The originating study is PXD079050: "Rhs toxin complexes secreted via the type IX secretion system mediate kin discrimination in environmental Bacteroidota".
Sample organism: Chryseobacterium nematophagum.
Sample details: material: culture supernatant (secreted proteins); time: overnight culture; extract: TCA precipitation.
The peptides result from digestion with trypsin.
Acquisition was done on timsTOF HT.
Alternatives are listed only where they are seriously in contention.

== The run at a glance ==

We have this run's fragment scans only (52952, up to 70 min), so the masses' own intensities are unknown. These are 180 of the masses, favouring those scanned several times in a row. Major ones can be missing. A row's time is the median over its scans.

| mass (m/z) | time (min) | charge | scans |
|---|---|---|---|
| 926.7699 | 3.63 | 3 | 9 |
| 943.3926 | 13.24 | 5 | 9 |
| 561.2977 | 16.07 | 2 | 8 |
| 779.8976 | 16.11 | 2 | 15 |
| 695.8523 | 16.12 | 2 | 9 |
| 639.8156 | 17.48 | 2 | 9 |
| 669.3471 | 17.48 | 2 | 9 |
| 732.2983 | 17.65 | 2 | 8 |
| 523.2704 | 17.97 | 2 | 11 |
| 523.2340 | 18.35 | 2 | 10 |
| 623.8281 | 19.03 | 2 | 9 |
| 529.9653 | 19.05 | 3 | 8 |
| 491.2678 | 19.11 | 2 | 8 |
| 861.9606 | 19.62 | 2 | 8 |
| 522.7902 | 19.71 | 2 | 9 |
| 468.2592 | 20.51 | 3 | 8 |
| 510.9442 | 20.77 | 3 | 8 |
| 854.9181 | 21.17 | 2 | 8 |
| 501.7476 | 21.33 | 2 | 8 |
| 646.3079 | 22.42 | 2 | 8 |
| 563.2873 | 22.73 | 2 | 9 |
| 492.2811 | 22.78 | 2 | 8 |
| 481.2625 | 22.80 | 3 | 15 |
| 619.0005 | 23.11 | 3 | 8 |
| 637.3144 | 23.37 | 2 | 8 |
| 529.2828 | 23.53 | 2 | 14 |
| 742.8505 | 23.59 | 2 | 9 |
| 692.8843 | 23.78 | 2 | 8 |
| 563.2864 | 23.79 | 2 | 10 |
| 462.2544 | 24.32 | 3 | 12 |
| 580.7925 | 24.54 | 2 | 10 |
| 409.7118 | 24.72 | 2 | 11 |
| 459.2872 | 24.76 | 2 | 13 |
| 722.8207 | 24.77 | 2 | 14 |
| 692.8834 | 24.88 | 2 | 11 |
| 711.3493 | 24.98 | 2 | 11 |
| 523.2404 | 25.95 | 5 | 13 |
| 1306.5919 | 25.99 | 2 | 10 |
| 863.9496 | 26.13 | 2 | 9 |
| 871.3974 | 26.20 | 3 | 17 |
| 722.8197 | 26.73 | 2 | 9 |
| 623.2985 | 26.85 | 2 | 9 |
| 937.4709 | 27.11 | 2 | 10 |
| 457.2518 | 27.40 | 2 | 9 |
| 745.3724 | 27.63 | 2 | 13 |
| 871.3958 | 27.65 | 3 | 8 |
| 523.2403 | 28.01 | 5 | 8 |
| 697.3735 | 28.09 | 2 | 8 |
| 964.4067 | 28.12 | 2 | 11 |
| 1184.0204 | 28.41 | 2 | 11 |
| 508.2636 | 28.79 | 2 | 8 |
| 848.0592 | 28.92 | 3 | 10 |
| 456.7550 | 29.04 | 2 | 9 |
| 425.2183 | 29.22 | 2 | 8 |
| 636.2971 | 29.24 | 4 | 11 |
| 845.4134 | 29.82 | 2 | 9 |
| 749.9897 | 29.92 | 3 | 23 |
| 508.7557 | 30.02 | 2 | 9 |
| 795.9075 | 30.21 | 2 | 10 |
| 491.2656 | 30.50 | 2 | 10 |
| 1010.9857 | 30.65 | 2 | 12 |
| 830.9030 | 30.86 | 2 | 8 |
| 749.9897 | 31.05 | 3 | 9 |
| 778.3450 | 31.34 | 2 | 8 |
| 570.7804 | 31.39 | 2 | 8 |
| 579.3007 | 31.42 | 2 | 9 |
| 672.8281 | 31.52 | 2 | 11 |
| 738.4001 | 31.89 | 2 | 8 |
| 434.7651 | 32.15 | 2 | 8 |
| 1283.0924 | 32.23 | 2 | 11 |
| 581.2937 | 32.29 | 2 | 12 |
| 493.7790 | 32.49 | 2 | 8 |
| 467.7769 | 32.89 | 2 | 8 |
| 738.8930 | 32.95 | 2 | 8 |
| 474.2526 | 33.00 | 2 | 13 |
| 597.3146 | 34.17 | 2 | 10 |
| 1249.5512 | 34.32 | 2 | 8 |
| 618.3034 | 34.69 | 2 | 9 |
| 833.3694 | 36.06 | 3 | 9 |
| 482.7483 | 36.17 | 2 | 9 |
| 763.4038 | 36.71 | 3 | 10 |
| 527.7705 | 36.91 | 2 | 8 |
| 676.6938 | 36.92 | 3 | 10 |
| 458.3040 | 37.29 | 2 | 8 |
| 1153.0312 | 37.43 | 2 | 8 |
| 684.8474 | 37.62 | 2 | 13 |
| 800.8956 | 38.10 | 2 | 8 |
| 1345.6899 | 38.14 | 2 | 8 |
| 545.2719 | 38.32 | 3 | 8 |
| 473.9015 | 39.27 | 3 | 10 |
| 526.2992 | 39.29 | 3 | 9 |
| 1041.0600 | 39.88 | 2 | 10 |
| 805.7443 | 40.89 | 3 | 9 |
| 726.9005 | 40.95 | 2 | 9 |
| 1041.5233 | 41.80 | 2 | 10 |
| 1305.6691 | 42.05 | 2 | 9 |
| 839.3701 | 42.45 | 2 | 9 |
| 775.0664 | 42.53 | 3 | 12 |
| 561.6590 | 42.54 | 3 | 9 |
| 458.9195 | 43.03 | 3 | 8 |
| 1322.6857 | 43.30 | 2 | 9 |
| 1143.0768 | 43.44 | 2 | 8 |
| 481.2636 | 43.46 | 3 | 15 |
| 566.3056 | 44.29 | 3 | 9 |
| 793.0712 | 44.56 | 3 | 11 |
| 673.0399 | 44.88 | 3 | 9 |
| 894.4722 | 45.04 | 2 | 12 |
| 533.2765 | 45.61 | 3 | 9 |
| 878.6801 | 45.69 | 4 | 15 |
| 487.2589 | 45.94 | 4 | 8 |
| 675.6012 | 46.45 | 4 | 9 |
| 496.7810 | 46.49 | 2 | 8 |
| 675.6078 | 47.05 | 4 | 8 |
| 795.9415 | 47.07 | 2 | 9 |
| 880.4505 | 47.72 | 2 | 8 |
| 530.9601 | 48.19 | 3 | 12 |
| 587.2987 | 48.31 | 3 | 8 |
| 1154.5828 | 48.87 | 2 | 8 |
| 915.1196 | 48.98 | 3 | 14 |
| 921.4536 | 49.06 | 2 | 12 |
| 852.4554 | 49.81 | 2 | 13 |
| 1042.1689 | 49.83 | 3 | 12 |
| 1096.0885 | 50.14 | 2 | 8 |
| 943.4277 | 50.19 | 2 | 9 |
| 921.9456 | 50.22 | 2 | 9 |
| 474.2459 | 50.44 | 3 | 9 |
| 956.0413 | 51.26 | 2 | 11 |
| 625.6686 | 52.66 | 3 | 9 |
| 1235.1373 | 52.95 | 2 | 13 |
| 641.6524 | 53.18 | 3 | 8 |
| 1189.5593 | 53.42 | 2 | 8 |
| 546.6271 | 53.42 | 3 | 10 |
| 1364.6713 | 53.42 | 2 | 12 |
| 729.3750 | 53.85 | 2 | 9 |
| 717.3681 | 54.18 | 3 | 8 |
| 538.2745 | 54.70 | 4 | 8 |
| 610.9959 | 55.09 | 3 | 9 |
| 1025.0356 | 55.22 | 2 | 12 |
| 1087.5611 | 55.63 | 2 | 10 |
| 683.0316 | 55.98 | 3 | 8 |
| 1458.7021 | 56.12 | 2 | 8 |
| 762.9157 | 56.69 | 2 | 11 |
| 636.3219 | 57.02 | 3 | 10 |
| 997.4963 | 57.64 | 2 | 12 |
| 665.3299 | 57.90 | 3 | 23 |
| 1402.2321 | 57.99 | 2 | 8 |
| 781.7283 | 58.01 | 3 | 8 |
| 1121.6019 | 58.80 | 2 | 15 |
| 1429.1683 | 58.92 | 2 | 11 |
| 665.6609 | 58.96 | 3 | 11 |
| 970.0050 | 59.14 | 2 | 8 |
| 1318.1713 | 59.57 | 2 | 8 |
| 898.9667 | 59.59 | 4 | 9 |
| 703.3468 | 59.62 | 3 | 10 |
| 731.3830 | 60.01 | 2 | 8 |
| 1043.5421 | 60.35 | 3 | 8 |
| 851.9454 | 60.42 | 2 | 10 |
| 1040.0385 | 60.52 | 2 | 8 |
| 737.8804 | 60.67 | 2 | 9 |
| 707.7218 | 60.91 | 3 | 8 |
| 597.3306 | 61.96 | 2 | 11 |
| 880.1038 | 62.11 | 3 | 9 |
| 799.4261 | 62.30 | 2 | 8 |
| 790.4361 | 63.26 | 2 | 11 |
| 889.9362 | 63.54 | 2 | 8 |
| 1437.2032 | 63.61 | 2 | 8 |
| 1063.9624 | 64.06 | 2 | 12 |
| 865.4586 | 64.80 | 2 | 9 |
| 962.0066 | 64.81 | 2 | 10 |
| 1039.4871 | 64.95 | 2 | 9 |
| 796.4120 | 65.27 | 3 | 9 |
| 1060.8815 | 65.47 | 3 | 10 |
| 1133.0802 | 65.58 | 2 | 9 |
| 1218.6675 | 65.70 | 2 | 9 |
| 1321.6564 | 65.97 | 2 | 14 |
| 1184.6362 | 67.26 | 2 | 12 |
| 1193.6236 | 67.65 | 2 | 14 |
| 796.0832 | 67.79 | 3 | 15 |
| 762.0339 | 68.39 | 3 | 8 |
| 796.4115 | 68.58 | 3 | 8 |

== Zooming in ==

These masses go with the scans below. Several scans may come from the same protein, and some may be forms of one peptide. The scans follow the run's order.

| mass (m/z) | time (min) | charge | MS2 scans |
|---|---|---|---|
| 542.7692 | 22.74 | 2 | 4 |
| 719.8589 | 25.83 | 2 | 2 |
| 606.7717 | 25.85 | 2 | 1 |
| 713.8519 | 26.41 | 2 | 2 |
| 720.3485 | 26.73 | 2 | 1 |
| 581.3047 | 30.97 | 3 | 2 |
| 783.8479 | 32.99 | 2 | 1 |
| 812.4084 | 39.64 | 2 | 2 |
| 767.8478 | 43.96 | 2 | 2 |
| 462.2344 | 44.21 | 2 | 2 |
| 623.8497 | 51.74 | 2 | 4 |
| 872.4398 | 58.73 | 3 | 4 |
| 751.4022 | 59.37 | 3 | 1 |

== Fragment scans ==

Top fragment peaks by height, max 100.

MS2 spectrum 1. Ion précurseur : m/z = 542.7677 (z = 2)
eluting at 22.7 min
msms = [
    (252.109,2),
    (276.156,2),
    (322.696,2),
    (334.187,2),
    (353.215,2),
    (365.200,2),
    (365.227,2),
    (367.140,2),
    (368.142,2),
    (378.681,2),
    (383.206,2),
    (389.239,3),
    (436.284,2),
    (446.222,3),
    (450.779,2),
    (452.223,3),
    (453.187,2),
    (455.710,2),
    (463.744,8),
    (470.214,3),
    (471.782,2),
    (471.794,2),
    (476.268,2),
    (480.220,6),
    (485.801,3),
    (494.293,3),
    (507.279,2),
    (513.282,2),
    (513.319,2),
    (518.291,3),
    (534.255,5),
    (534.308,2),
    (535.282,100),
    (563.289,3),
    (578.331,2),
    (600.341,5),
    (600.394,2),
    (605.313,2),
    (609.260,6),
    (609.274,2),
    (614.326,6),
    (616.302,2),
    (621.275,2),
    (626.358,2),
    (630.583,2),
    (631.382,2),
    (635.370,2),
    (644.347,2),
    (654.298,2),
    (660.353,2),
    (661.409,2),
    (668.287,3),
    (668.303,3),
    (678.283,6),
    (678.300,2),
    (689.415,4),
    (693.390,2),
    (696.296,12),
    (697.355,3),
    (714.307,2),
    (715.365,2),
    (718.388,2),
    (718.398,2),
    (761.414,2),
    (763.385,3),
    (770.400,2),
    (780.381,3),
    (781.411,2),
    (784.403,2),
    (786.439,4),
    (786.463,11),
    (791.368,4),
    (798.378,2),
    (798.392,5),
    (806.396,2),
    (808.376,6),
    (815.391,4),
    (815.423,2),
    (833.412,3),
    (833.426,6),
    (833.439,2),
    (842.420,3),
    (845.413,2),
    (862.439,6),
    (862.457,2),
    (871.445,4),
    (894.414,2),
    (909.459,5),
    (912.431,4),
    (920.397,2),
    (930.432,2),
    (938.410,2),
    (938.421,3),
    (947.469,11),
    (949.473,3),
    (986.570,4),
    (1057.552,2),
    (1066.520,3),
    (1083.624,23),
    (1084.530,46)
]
Hits:
#1 HNDIESLEK (0.99)
Source protein: Aminotransferase class I/II-fold pyridoxal phosphate-dependent enzyme (D1632_11585, A0A3M7L8D9)
Peaks accounted for:
276.16: y2
389.24: y3
476.27: y4
605.31: y5
718.40: y6
833.43: y7
947.47: y8
252.11: b2
367.14: b3
480.22: b4
609.26: b5
696.30: b6
938.42: b8
815.42: y7-H2O
930.43: y8-NH3
678.28: b6-H2O
791.37: b7-H2O
452.22: a4
668.30: a6
534.26: precursor-NH3 2+
1084.53: precursor

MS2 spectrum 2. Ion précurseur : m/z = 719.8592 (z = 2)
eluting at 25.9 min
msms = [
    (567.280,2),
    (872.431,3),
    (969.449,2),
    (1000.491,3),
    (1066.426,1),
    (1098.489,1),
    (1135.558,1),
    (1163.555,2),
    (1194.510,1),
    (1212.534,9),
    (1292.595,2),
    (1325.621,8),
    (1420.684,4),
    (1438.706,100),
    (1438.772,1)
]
Hits:
#1 ILNEMRDQYEK (0.99)
Source protein: Keratin, type I cytoskeletal 14 (KRT14, P02533, Homo sapiens) (or a close relative), a common contaminant
Peaks accounted for:
567.28: y4
969.45: y7
1098.49: y8
1212.53: y9
1325.62: y10
872.43: b7
1000.49: b8
1163.56: b9
1292.60: b10
1135.56: a9
1438.71: precursor

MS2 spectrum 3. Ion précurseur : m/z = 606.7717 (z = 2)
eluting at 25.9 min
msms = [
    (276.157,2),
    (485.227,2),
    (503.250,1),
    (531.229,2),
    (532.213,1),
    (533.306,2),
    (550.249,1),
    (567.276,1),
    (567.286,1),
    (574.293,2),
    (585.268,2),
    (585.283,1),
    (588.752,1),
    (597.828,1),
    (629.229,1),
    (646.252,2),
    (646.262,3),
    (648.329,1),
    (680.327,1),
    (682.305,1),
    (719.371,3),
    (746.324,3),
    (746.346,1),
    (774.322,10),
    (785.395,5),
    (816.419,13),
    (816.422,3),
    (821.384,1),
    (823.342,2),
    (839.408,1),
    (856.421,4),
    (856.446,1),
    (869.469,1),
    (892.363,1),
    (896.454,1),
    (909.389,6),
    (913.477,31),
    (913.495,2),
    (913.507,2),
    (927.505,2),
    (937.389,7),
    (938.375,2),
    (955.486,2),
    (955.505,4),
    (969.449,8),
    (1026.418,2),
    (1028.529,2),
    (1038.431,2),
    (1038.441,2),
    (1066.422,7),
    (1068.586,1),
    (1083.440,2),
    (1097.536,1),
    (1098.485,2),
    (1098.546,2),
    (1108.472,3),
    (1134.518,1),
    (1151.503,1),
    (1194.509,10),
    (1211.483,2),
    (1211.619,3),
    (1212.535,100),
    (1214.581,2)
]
Against scan 2, the neutral mass is about 226.17 Da lighter. Shared peaks include scan 2's y4, y7 and y8. Shifted by that mass: that scan's b7 to 646.26 (b5 here), b8 to 774.32 (b6 here), b9 to 937.39 (b7 here), b10 to 1066.42 (b8 here).
Hits:
#1 NEMRDQYEK (0.99)
Source protein: Keratin, type I cytoskeletal 14 (KRT14, P02533, Homo sapiens) (or a close relative), a common contaminant
Peaks accounted for:
276.16: y2
567.28: y4
682.31: y5
969.45: y7
485.23: y7 2+
1098.49: y8
531.23: b4
646.26: b5
774.32: b6
937.39: b7
1066.42: b8
550.25: y4-NH3
821.38: y6-NH3
629.23: b5-NH3
746.32: a6
909.39: a7
1038.43: a8
1212.54: precursor

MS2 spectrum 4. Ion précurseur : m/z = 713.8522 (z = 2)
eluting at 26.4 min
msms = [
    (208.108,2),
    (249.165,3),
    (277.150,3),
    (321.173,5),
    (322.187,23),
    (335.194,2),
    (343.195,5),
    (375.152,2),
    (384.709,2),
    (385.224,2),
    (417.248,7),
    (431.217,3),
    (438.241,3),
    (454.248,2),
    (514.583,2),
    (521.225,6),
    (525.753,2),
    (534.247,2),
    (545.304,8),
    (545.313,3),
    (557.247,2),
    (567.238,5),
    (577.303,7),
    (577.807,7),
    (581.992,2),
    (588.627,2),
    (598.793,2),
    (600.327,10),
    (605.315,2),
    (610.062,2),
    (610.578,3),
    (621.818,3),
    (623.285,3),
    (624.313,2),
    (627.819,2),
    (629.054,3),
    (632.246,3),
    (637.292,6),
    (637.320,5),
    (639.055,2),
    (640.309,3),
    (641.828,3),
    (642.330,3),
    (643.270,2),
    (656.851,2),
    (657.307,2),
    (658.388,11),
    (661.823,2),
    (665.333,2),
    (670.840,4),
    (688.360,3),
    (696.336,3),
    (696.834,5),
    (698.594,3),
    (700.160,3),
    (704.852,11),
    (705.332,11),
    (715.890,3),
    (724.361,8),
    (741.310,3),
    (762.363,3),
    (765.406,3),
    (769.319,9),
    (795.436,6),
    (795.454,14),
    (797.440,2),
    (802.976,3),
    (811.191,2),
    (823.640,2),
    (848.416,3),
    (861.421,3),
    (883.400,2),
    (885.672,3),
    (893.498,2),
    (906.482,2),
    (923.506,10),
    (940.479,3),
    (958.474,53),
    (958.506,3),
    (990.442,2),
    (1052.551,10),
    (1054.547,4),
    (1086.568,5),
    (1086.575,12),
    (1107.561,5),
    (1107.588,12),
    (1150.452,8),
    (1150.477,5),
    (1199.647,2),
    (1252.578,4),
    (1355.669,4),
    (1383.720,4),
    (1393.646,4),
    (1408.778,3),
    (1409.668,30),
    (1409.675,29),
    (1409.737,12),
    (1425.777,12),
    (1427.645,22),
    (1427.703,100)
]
Hits:
#1 SGETEQHLQLER (0.99)
Source protein: Aminotransferase class I/II-fold pyridoxal phosphate-dependent enzyme (D1632_11585, A0A3M7L8D9)
Peaks accounted for:
417.25: y3
545.30: y4
658.39: y5
795.45: y6
923.51: y7
1052.55: y8
577.30: y9 2+
641.83: y10 2+
375.15: b4
632.25: b6
769.32: b7
1252.58: b11
906.48: y7-NH3
661.82: y11-NH3 2+
704.85: precursor-H2O 2+
705.33: precursor-NH3 2+
577.81: y9 2+ isotope
642.33: y10 2+ isotope

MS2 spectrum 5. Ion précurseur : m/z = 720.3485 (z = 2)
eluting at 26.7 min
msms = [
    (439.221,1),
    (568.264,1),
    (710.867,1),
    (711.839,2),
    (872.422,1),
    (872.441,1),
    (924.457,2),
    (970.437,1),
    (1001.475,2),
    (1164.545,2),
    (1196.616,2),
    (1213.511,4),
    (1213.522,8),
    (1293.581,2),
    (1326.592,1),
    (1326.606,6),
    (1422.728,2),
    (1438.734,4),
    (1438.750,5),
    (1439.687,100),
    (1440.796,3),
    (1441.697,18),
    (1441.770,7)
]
Against scan 2, this peptide measures about 0.98 Da heavier. Recurring here: that scan's b7. Moved by the same mass: that scan's b8 to 1001.48, b9 to 1164.55, b10 to 1293.58, y4 to 568.26, y7 to 970.44.
Hits:
#1 ILNEMRDQ[+0.9840]YEK (0.90)
Source protein: Keratin, type I cytoskeletal 14 (KRT14, P02533, Homo sapiens) (or a close relative), a common contaminant
Peaks accounted for:
439.22: y3
568.26: y4
970.44: y7
1213.51: y9
1326.61: y10
872.42: b7
1001.48: b8
1164.55: b9
1293.58: b10
711.84: precursor-NH3 2+
1439.69: precursor

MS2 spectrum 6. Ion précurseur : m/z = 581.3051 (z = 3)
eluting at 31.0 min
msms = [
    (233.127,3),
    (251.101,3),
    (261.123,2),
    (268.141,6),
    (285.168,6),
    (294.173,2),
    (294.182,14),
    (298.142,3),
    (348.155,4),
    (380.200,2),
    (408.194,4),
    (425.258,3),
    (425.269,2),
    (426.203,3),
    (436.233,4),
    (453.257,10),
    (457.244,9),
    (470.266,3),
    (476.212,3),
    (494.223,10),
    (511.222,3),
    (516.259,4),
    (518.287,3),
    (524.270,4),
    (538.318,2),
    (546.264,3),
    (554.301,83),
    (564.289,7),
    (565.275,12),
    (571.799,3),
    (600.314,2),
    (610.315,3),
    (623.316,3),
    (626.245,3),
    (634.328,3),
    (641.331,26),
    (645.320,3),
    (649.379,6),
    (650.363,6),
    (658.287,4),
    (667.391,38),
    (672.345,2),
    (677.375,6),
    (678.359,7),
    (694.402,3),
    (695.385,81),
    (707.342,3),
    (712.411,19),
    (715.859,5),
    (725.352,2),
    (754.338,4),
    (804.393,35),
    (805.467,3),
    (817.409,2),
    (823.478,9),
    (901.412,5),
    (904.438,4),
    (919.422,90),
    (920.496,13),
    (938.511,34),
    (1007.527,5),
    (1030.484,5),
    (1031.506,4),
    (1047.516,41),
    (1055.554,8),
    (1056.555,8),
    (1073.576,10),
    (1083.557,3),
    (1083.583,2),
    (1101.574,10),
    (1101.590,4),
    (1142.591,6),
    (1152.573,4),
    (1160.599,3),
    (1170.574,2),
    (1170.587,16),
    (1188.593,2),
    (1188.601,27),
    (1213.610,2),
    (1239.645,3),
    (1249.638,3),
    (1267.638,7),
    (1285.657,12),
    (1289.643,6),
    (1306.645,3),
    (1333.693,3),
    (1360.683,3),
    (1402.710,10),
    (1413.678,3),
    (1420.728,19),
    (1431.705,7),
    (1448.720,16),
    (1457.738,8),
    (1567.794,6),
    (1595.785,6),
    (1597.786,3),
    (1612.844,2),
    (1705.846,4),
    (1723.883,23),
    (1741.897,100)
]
Hits:
#1 QRPAEIKDYSPYFK (0.99)
Source protein: Keratin, type I cytoskeletal 14 (KRT14, P02533, Homo sapiens) (or a close relative), a common contaminant
Peaks accounted for:
294.18: y2
457.24: y3
554.30: y4
641.33: y5
804.39: y6
919.42: y7
1047.52: y8
1160.60: y9
1289.64: y10
645.32: y10 2+
1360.68: y11
1457.74: y12
285.17: b2
453.26: b4
695.39: b6
823.48: b7
938.51: b8
1101.57: b9
1188.60: b10
1285.66: b11
1448.72: b12
1595.79: b13
623.32: y5-H2O
901.41: y7-H2O
1030.48: y8-NH3
1142.59: y9-H2O
571.80: y9-H2O 2+
268.14: b2-NH3
436.23: b4-NH3
564.29: b5-H2O
565.28: b5-NH3
677.38: b6-H2O
678.36: b6-NH3
805.47: b7-H2O
920.50: b8-H2O
1083.56: b9-H2O
1170.59: b10-H2O
1267.64: b11-H2O
634.33: b11-H2O 2+
1431.71: b12-NH3
715.86: b12-H2O 2+
667.39: a6
1073.58: a9
1420.73: a12
1567.79: a13
1741.90: precursor
233.13: int. PY-CO
251.10: int. YS
261.12: int. PY
298.14: int. PAE
348.16: int. YSP
408.19: int. PYF
494.22: int. KDYS
511.22: int. YSPY

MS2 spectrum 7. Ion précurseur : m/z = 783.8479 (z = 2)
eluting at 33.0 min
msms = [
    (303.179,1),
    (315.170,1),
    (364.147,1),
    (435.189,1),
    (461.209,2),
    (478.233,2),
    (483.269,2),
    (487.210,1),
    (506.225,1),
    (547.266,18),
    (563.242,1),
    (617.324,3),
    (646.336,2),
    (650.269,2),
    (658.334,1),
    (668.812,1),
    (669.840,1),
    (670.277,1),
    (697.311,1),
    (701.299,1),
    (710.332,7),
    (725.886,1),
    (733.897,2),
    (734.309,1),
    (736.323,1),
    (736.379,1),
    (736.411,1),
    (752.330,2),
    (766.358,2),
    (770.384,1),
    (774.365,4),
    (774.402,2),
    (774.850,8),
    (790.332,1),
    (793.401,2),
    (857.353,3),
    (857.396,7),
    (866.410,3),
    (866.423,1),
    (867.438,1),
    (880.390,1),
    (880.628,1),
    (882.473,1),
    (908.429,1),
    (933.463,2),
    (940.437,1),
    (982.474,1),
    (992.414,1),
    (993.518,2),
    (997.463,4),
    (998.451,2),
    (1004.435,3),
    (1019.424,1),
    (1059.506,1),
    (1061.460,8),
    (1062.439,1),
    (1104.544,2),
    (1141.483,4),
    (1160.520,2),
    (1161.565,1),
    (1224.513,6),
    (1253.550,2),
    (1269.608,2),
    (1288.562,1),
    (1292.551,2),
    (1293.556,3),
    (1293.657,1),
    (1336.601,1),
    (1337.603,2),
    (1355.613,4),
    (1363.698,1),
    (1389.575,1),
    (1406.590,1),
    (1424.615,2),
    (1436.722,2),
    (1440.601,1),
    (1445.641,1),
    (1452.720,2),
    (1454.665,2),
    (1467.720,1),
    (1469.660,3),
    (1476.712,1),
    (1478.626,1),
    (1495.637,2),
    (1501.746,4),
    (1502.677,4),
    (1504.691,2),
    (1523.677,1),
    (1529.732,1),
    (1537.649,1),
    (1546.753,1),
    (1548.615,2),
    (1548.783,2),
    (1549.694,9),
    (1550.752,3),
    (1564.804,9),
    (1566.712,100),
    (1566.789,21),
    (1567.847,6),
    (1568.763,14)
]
Hits:
#1 AAAEYGM[+15.9949]FYPM[+15.9949]GAR (0.99)
Source protein: Aminotransferase class I/II-fold pyridoxal phosphate-dependent enzyme (D1632_11585, A0A3M7L8D9)
Peaks accounted for:
303.18: y3
547.27: y5
710.33: y6
857.40: y7
1004.44: y8
1061.46: y9
1224.51: y10
1424.62: y12
1495.64: y13
506.23: b5
563.24: b6
857.35: b8
483.27: y5-CH4SO
646.34: y6-CH4SO
793.40: y7-CH4SO
940.44: y8-CH4SO
997.46: y9-CH4SO
1160.52: y10-CH4SO
1406.59: y12-H2O
1478.63: y13-NH3
478.23: a5

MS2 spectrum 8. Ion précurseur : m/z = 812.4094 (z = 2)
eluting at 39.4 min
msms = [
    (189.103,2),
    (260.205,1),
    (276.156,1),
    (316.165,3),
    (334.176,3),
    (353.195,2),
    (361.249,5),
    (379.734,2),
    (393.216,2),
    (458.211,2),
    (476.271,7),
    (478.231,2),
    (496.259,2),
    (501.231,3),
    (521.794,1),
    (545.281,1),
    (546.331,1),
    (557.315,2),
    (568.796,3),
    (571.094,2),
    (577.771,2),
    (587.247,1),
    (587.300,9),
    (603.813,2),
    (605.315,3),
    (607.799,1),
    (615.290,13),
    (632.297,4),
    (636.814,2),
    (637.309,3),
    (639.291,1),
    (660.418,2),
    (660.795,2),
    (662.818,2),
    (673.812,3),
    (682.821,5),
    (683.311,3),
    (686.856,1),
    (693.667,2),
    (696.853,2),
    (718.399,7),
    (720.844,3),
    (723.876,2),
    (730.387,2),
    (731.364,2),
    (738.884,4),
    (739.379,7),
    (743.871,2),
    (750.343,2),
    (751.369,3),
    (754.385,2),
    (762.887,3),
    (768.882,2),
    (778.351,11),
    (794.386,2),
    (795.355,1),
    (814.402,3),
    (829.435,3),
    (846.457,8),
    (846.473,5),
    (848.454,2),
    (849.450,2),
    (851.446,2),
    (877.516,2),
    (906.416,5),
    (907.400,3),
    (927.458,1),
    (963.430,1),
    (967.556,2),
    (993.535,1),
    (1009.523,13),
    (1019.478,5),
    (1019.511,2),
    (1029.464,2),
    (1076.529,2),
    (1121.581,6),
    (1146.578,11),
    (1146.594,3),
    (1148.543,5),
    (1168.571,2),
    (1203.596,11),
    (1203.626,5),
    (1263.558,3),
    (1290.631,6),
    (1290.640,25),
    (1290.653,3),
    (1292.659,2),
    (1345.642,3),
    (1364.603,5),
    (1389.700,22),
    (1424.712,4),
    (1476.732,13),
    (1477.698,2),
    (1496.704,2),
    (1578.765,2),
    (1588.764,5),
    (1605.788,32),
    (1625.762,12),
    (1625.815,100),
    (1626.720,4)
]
Compared with scan 1, the neutral mass is about 539.28 Da heavier. The peaks in common include scan 1's y2, y4, y5 and y6. Shifted by that mass: scan 1's b3 to 906.42 (b7 here), b5 to 1148.54 (b9 here), b8 to 1477.70 (b12 here).
Hits:
#1 FTYKHNDIESLEK (0.90)
Source protein: Aminotransferase class I/II-fold pyridoxal phosphate-dependent enzyme (D1632_11585, A0A3M7L8D9)
Peaks accounted for:
276.16: y2
476.27: y4
605.32: y5
718.40: y6
1476.73: y12
906.42: b7
1148.54: b9
1477.70: b12
587.30: y5-H2O

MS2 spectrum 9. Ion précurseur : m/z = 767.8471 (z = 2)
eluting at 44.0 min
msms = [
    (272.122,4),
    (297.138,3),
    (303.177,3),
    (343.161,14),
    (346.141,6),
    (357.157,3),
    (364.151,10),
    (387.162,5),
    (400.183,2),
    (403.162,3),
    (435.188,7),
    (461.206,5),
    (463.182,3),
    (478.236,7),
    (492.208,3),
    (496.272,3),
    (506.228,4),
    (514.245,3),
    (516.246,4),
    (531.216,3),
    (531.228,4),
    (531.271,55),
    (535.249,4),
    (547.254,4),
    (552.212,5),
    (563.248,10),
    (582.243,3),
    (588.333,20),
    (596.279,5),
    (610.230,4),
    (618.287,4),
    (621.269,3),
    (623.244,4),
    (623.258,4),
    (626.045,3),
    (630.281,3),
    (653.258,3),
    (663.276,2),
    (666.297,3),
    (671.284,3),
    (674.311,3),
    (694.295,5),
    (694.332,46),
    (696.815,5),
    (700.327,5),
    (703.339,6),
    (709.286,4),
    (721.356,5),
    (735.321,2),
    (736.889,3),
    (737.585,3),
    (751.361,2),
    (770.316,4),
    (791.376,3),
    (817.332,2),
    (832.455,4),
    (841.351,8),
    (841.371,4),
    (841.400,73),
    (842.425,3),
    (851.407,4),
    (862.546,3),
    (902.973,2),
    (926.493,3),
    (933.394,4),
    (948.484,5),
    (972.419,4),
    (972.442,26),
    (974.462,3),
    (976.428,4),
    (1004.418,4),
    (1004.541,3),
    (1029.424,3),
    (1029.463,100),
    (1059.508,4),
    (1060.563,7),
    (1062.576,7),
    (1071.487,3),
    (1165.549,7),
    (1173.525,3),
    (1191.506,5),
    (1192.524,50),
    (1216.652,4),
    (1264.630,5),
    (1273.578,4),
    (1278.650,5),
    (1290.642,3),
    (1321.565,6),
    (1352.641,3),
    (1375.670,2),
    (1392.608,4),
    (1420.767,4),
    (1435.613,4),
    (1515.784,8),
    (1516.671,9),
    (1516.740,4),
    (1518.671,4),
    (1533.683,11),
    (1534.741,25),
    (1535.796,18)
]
Compared with scan 7, this peptide measures about 32.00 Da lighter. The peaks in common include scan 7's b5, b6 and y3. Moved by the same mass: that scan's y8 to 972.44, y9 to 1029.46, y10 to 1192.52, y12 to 1392.61.
Hits:
#1 AAAEYGMFYPMGAR (0.99)
Source protein: Aminotransferase class I/II-fold pyridoxal phosphate-dependent enzyme (D1632_11585, A0A3M7L8D9)
Peaks accounted for:
303.18: y3
531.27: y5
694.33: y6
841.40: y7
972.44: y8
1029.46: y9
1192.52: y10
1321.57: y11
1392.61: y12
696.82: y12 2+
343.16: b4
506.23: b5
563.25: b6
841.35: b8
1004.42: b9
514.25: y5-NH3
535.25: a6
976.43: a9
272.12: int. AAE
346.14: int. AEY-H2O
357.16: int. PMGA
364.15: int. AEY
435.19: int. AAEY

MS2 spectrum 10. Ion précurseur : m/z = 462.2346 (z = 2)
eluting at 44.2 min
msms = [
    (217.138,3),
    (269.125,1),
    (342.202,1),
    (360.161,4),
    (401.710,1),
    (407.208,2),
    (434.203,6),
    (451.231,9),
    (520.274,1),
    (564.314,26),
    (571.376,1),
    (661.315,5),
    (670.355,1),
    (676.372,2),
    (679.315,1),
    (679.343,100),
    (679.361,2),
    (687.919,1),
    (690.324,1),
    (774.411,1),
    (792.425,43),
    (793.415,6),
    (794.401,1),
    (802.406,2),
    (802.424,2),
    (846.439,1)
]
Hits:
#1 MLDIFER (0.99)
Source protein: Aminotransferase class I/II-fold pyridoxal phosphate-dependent enzyme (D1632_11585, A0A3M7L8D9)
Peaks accounted for:
451.23: y3
564.31: y4
679.34: y5
792.43: y6
360.16: b3
434.20: y3-NH3
774.41: y6-H2O
217.14: a2
342.20: int. LDI

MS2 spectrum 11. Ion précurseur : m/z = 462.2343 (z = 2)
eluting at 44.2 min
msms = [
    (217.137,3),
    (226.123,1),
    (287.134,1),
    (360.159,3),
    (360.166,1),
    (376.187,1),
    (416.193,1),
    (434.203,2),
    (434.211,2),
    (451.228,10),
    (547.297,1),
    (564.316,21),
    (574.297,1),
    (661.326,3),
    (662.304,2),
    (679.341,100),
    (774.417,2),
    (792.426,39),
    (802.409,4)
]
Same precursor as scan 10 and at about the same time. Shared peaks include that scan's b3, y3, y4, y5 and y6.
Hits:
#1 MLDIFER (0.99)
Source protein: Aminotransferase class I/II-fold pyridoxal phosphate-dependent enzyme (D1632_11585, A0A3M7L8D9)
Peaks accounted for:
451.23: y3
564.32: y4
679.34: y5
792.43: y6
360.16: b3
287.13: y2-NH3
434.20: y3-NH3
661.33: y5-H2O
774.42: y6-H2O
217.14: a2
376.19: int. DIF

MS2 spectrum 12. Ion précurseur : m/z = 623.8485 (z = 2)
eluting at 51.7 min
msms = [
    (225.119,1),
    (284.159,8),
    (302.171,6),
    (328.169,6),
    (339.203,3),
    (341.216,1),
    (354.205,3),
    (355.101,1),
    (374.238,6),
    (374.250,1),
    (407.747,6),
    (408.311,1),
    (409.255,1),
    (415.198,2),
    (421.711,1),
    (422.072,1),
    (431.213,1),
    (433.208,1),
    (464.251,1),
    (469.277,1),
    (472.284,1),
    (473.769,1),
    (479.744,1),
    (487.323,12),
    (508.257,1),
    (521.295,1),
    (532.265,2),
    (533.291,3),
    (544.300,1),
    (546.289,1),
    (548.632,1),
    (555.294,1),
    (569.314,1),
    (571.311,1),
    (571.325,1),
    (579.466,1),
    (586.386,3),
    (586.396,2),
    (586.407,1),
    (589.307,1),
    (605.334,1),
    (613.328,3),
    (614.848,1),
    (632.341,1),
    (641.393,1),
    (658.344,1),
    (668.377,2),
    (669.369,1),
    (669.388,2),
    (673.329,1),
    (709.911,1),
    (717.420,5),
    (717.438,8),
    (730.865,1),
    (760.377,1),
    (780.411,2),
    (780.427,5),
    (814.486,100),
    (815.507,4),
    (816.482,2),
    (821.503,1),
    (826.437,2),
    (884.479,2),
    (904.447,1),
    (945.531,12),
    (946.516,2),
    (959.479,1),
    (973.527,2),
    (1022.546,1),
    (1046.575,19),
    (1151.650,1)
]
Hits:
#1 SLTMPMVIGGLK (0.99)
Source protein: Aminotransferase class I/II-fold pyridoxal phosphate-dependent enzyme (D1632_11585, A0A3M7L8D9)
Peaks accounted for:
374.24: y4
487.32: y5
586.40: y6
717.44: y7
814.49: y8
407.75: y8 2+
945.53: y9
1046.58: y10
302.17: b3
433.21: b4
760.38: b7
571.33: y11-H2O 2+
284.16: b3-H2O
415.20: b4-H2O
614.85: precursor-H2O 2+
328.17: int. PMV
555.29: int. PMVIGG

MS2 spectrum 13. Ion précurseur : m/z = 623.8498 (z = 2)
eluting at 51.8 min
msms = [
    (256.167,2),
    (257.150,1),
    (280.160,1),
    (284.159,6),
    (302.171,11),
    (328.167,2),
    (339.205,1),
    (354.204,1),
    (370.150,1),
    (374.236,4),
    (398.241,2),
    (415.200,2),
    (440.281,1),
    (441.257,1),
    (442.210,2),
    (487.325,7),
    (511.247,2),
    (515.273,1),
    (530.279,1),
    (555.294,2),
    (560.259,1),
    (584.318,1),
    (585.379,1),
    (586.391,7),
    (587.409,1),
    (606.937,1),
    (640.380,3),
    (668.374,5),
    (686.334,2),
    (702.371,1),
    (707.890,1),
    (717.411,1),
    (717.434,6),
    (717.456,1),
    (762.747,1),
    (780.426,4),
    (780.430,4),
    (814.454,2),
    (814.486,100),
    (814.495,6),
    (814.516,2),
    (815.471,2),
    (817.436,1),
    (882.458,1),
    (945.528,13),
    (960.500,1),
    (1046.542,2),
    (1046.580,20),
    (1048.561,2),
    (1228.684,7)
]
The same precursor as scan 12 and at about the same time. The peaks in common include scan 12's b3, y4, y5, y6, y7, y8, y9 and y10.
Hits:
#1 SLTMPMVIGGLK (0.99)
Source protein: Aminotransferase class I/II-fold pyridoxal phosphate-dependent enzyme (D1632_11585, A0A3M7L8D9)
Peaks accounted for:
374.24: y4
487.33: y5
586.39: y6
717.43: y7
814.49: y8
945.53: y9
1046.58: y10
302.17: b3
515.27: y10-NH3 2+
284.16: b3-H2O
415.20: b4-H2O
328.17: int. PMV
555.29: int. PMVIGG

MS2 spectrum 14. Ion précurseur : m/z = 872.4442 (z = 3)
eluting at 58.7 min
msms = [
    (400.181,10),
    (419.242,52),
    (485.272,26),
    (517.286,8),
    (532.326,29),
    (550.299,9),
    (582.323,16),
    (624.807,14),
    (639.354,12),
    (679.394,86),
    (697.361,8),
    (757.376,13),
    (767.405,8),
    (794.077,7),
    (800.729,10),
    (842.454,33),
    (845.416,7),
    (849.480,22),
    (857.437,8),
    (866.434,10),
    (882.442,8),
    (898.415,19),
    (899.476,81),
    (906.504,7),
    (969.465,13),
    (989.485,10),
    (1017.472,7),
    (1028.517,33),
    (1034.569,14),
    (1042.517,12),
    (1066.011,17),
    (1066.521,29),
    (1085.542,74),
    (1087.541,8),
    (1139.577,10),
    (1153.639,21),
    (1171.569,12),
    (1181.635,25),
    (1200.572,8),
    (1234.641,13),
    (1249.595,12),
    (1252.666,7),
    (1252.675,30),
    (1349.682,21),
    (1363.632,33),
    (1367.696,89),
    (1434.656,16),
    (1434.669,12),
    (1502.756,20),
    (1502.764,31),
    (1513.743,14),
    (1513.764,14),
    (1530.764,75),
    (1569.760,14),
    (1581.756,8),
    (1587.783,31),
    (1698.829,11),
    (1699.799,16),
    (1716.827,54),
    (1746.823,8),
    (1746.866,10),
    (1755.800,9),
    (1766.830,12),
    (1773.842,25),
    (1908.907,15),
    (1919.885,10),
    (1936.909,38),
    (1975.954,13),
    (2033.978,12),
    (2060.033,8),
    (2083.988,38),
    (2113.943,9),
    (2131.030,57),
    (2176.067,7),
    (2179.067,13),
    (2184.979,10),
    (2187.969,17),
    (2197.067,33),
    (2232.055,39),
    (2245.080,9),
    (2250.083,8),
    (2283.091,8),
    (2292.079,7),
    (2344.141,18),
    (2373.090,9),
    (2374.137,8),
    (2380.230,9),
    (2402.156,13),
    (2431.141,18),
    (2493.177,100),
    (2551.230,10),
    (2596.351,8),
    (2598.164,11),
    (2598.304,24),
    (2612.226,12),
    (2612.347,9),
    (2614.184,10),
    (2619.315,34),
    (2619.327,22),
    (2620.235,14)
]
Hits:
#1 IKENPGPLGQFADYGEGYFIFPR (0.99)
Source protein: Aminotransferase class I/II-fold pyridoxal phosphate-dependent enzyme (D1632_11585, A0A3M7L8D9)
Peaks accounted for:
419.24: y3
532.33: y4
679.39: y5
842.45: y6
899.48: y7
1028.52: y8
1085.54: y9
624.81: y10 2+
1363.63: y11
1434.67: y12
1581.76: y13
1766.83: y15
2033.98: y18
2131.03: y19
1066.01: y19 2+
2245.08: y20
2374.14: y21
485.27: b4
582.32: b5
639.35: b6
849.48: b8
906.50: b9
1034.57: b10
1181.64: b11
1252.67: b12
1367.70: b13
1530.76: b14
1587.78: b15
1716.83: b16
1773.84: b17
1936.91: b18
2083.99: b19
2197.07: b20
2344.14: b21
882.44: y7-NH3
1234.64: b12-H2O
1349.68: b13-H2O
1513.74: b14-NH3
757.38: b14-NH3 2+
1569.76: b15-H2O
1698.83: b16-H2O
1699.80: b16-NH3
1919.89: b18-NH3
2179.07: b20-H2O
1153.64: a11
1502.76: a14
1908.91: a18
866.43: precursor-H2O 3+
550.30: int. PGPLGQ
1066.52: y19 2+ isotope

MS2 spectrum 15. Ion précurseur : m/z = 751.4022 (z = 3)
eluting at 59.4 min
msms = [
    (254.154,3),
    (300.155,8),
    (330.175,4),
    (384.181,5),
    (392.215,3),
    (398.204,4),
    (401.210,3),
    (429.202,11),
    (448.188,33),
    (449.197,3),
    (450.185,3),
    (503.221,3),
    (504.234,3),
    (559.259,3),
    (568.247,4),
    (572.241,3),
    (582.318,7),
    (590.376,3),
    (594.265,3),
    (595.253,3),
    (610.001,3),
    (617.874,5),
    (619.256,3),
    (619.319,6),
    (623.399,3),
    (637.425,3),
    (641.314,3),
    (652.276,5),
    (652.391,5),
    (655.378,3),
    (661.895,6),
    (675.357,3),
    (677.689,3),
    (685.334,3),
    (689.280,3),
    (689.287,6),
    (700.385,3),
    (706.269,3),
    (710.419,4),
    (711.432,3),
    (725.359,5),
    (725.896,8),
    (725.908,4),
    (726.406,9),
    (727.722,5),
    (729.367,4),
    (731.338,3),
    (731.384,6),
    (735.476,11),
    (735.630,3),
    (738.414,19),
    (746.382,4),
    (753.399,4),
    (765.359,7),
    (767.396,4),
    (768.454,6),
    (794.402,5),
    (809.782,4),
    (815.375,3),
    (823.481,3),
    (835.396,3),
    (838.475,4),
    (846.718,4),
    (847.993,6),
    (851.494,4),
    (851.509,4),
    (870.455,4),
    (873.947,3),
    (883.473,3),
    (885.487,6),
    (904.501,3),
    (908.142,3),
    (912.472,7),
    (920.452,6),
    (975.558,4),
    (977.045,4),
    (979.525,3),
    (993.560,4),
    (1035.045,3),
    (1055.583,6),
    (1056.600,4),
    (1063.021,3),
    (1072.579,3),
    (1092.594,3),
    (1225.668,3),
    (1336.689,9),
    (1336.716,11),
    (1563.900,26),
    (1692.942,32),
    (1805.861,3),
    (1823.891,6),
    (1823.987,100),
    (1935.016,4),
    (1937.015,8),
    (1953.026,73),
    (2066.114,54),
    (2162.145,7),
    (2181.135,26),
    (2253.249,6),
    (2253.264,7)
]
Hits:
#1 ADLEMQ[+0.9840]IESLKEELAYLKK (0.95)
#2 ADLEMQIESLKEELAYLKK as its M+1 isotope (0.05)
Source protein: Keratin, type I cytoskeletal 14 (KRT14, P02533, Homo sapiens) (or a close relative), a common contaminant
Peaks accounted for (best match):
735.48: y6
993.56: y8
617.87: y10 2+
725.91: y12 2+
1563.90: y13
1692.94: y14
1823.99: y15
1953.03: y16
2066.11: y17
2181.14: y18
727.72: y18 3+
300.16: b3
429.20: b4
689.28: b6
975.56: y8-H2O
652.39: y11-H2O 2+
1935.02: y16-H2O
503.22: int. LEMQ[+0.9840]

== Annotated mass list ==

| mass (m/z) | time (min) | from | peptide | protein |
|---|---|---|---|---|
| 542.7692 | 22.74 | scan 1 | HNDIESLEK | Aminotransferase class I/II-fold pyridoxal phosphate-dependent enzyme (A0A3M7L8D9) |
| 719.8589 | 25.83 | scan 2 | ILNEMRDQYEK | KRT14 of Homo sapiens (or a close relative), a contaminant |
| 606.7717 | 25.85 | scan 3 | NEMRDQYEK | KRT14 of Homo sapiens (or a close relative), a contaminant |
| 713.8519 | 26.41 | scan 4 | SGETEQHLQLER | Aminotransferase class I/II-fold pyridoxal phosphate-dependent enzyme (A0A3M7L8D9) |
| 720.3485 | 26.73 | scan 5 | ILNEMRDQ[+0.9840]YEK | KRT14 of Homo sapiens (or a close relative), a contaminant |
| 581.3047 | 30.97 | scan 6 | QRPAEIKDYSPYFK | KRT14 of Homo sapiens (or a close relative), a contaminant |
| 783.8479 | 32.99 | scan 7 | AAAEYGM[+15.9949]FYPM[+15.9949]GAR | Aminotransferase class I/II-fold pyridoxal phosphate-dependent enzyme (A0A3M7L8D9) |
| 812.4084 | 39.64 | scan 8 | FTYKHNDIESLEK | Aminotransferase class I/II-fold pyridoxal phosphate-dependent enzyme (A0A3M7L8D9) |
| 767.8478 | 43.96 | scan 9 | AAAEYGMFYPMGAR | Aminotransferase class I/II-fold pyridoxal phosphate-dependent enzyme (A0A3M7L8D9) |
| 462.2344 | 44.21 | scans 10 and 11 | MLDIFER | Aminotransferase class I/II-fold pyridoxal phosphate-dependent enzyme (A0A3M7L8D9) |
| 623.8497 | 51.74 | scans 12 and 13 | SLTMPMVIGGLK | Aminotransferase class I/II-fold pyridoxal phosphate-dependent enzyme (A0A3M7L8D9) |
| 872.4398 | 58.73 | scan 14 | IKENPGPLGQFADYGEGYFIFPR | Aminotransferase class I/II-fold pyridoxal phosphate-dependent enzyme (A0A3M7L8D9) |
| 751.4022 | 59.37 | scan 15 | ADLEMQ[+0.9840]IESLKEELAYLKK | KRT14 of Homo sapiens (or a close relative), a contaminant |

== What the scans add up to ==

- Scans 1, 4, 7, 8, 9, 10, 11, 12, 13 and 14: 7 peptides of Aminotransferase class I/II-fold pyridoxal phosphate-dependent enzyme (D1632_11585, A0A3M7L8D9). These scans cover residues 1-30, 70-83, 86-97, 154-166 and 281-292 of its 424 residues.
- Scans 2, 3, 5, 6 and 15: 4 peptides of Keratin, type I cytoskeletal 14 (KRT14, P02533, Homo sapiens), a common contaminant. These scans cover residues 154-167, 233-251 and 283-293 of its 472 residues.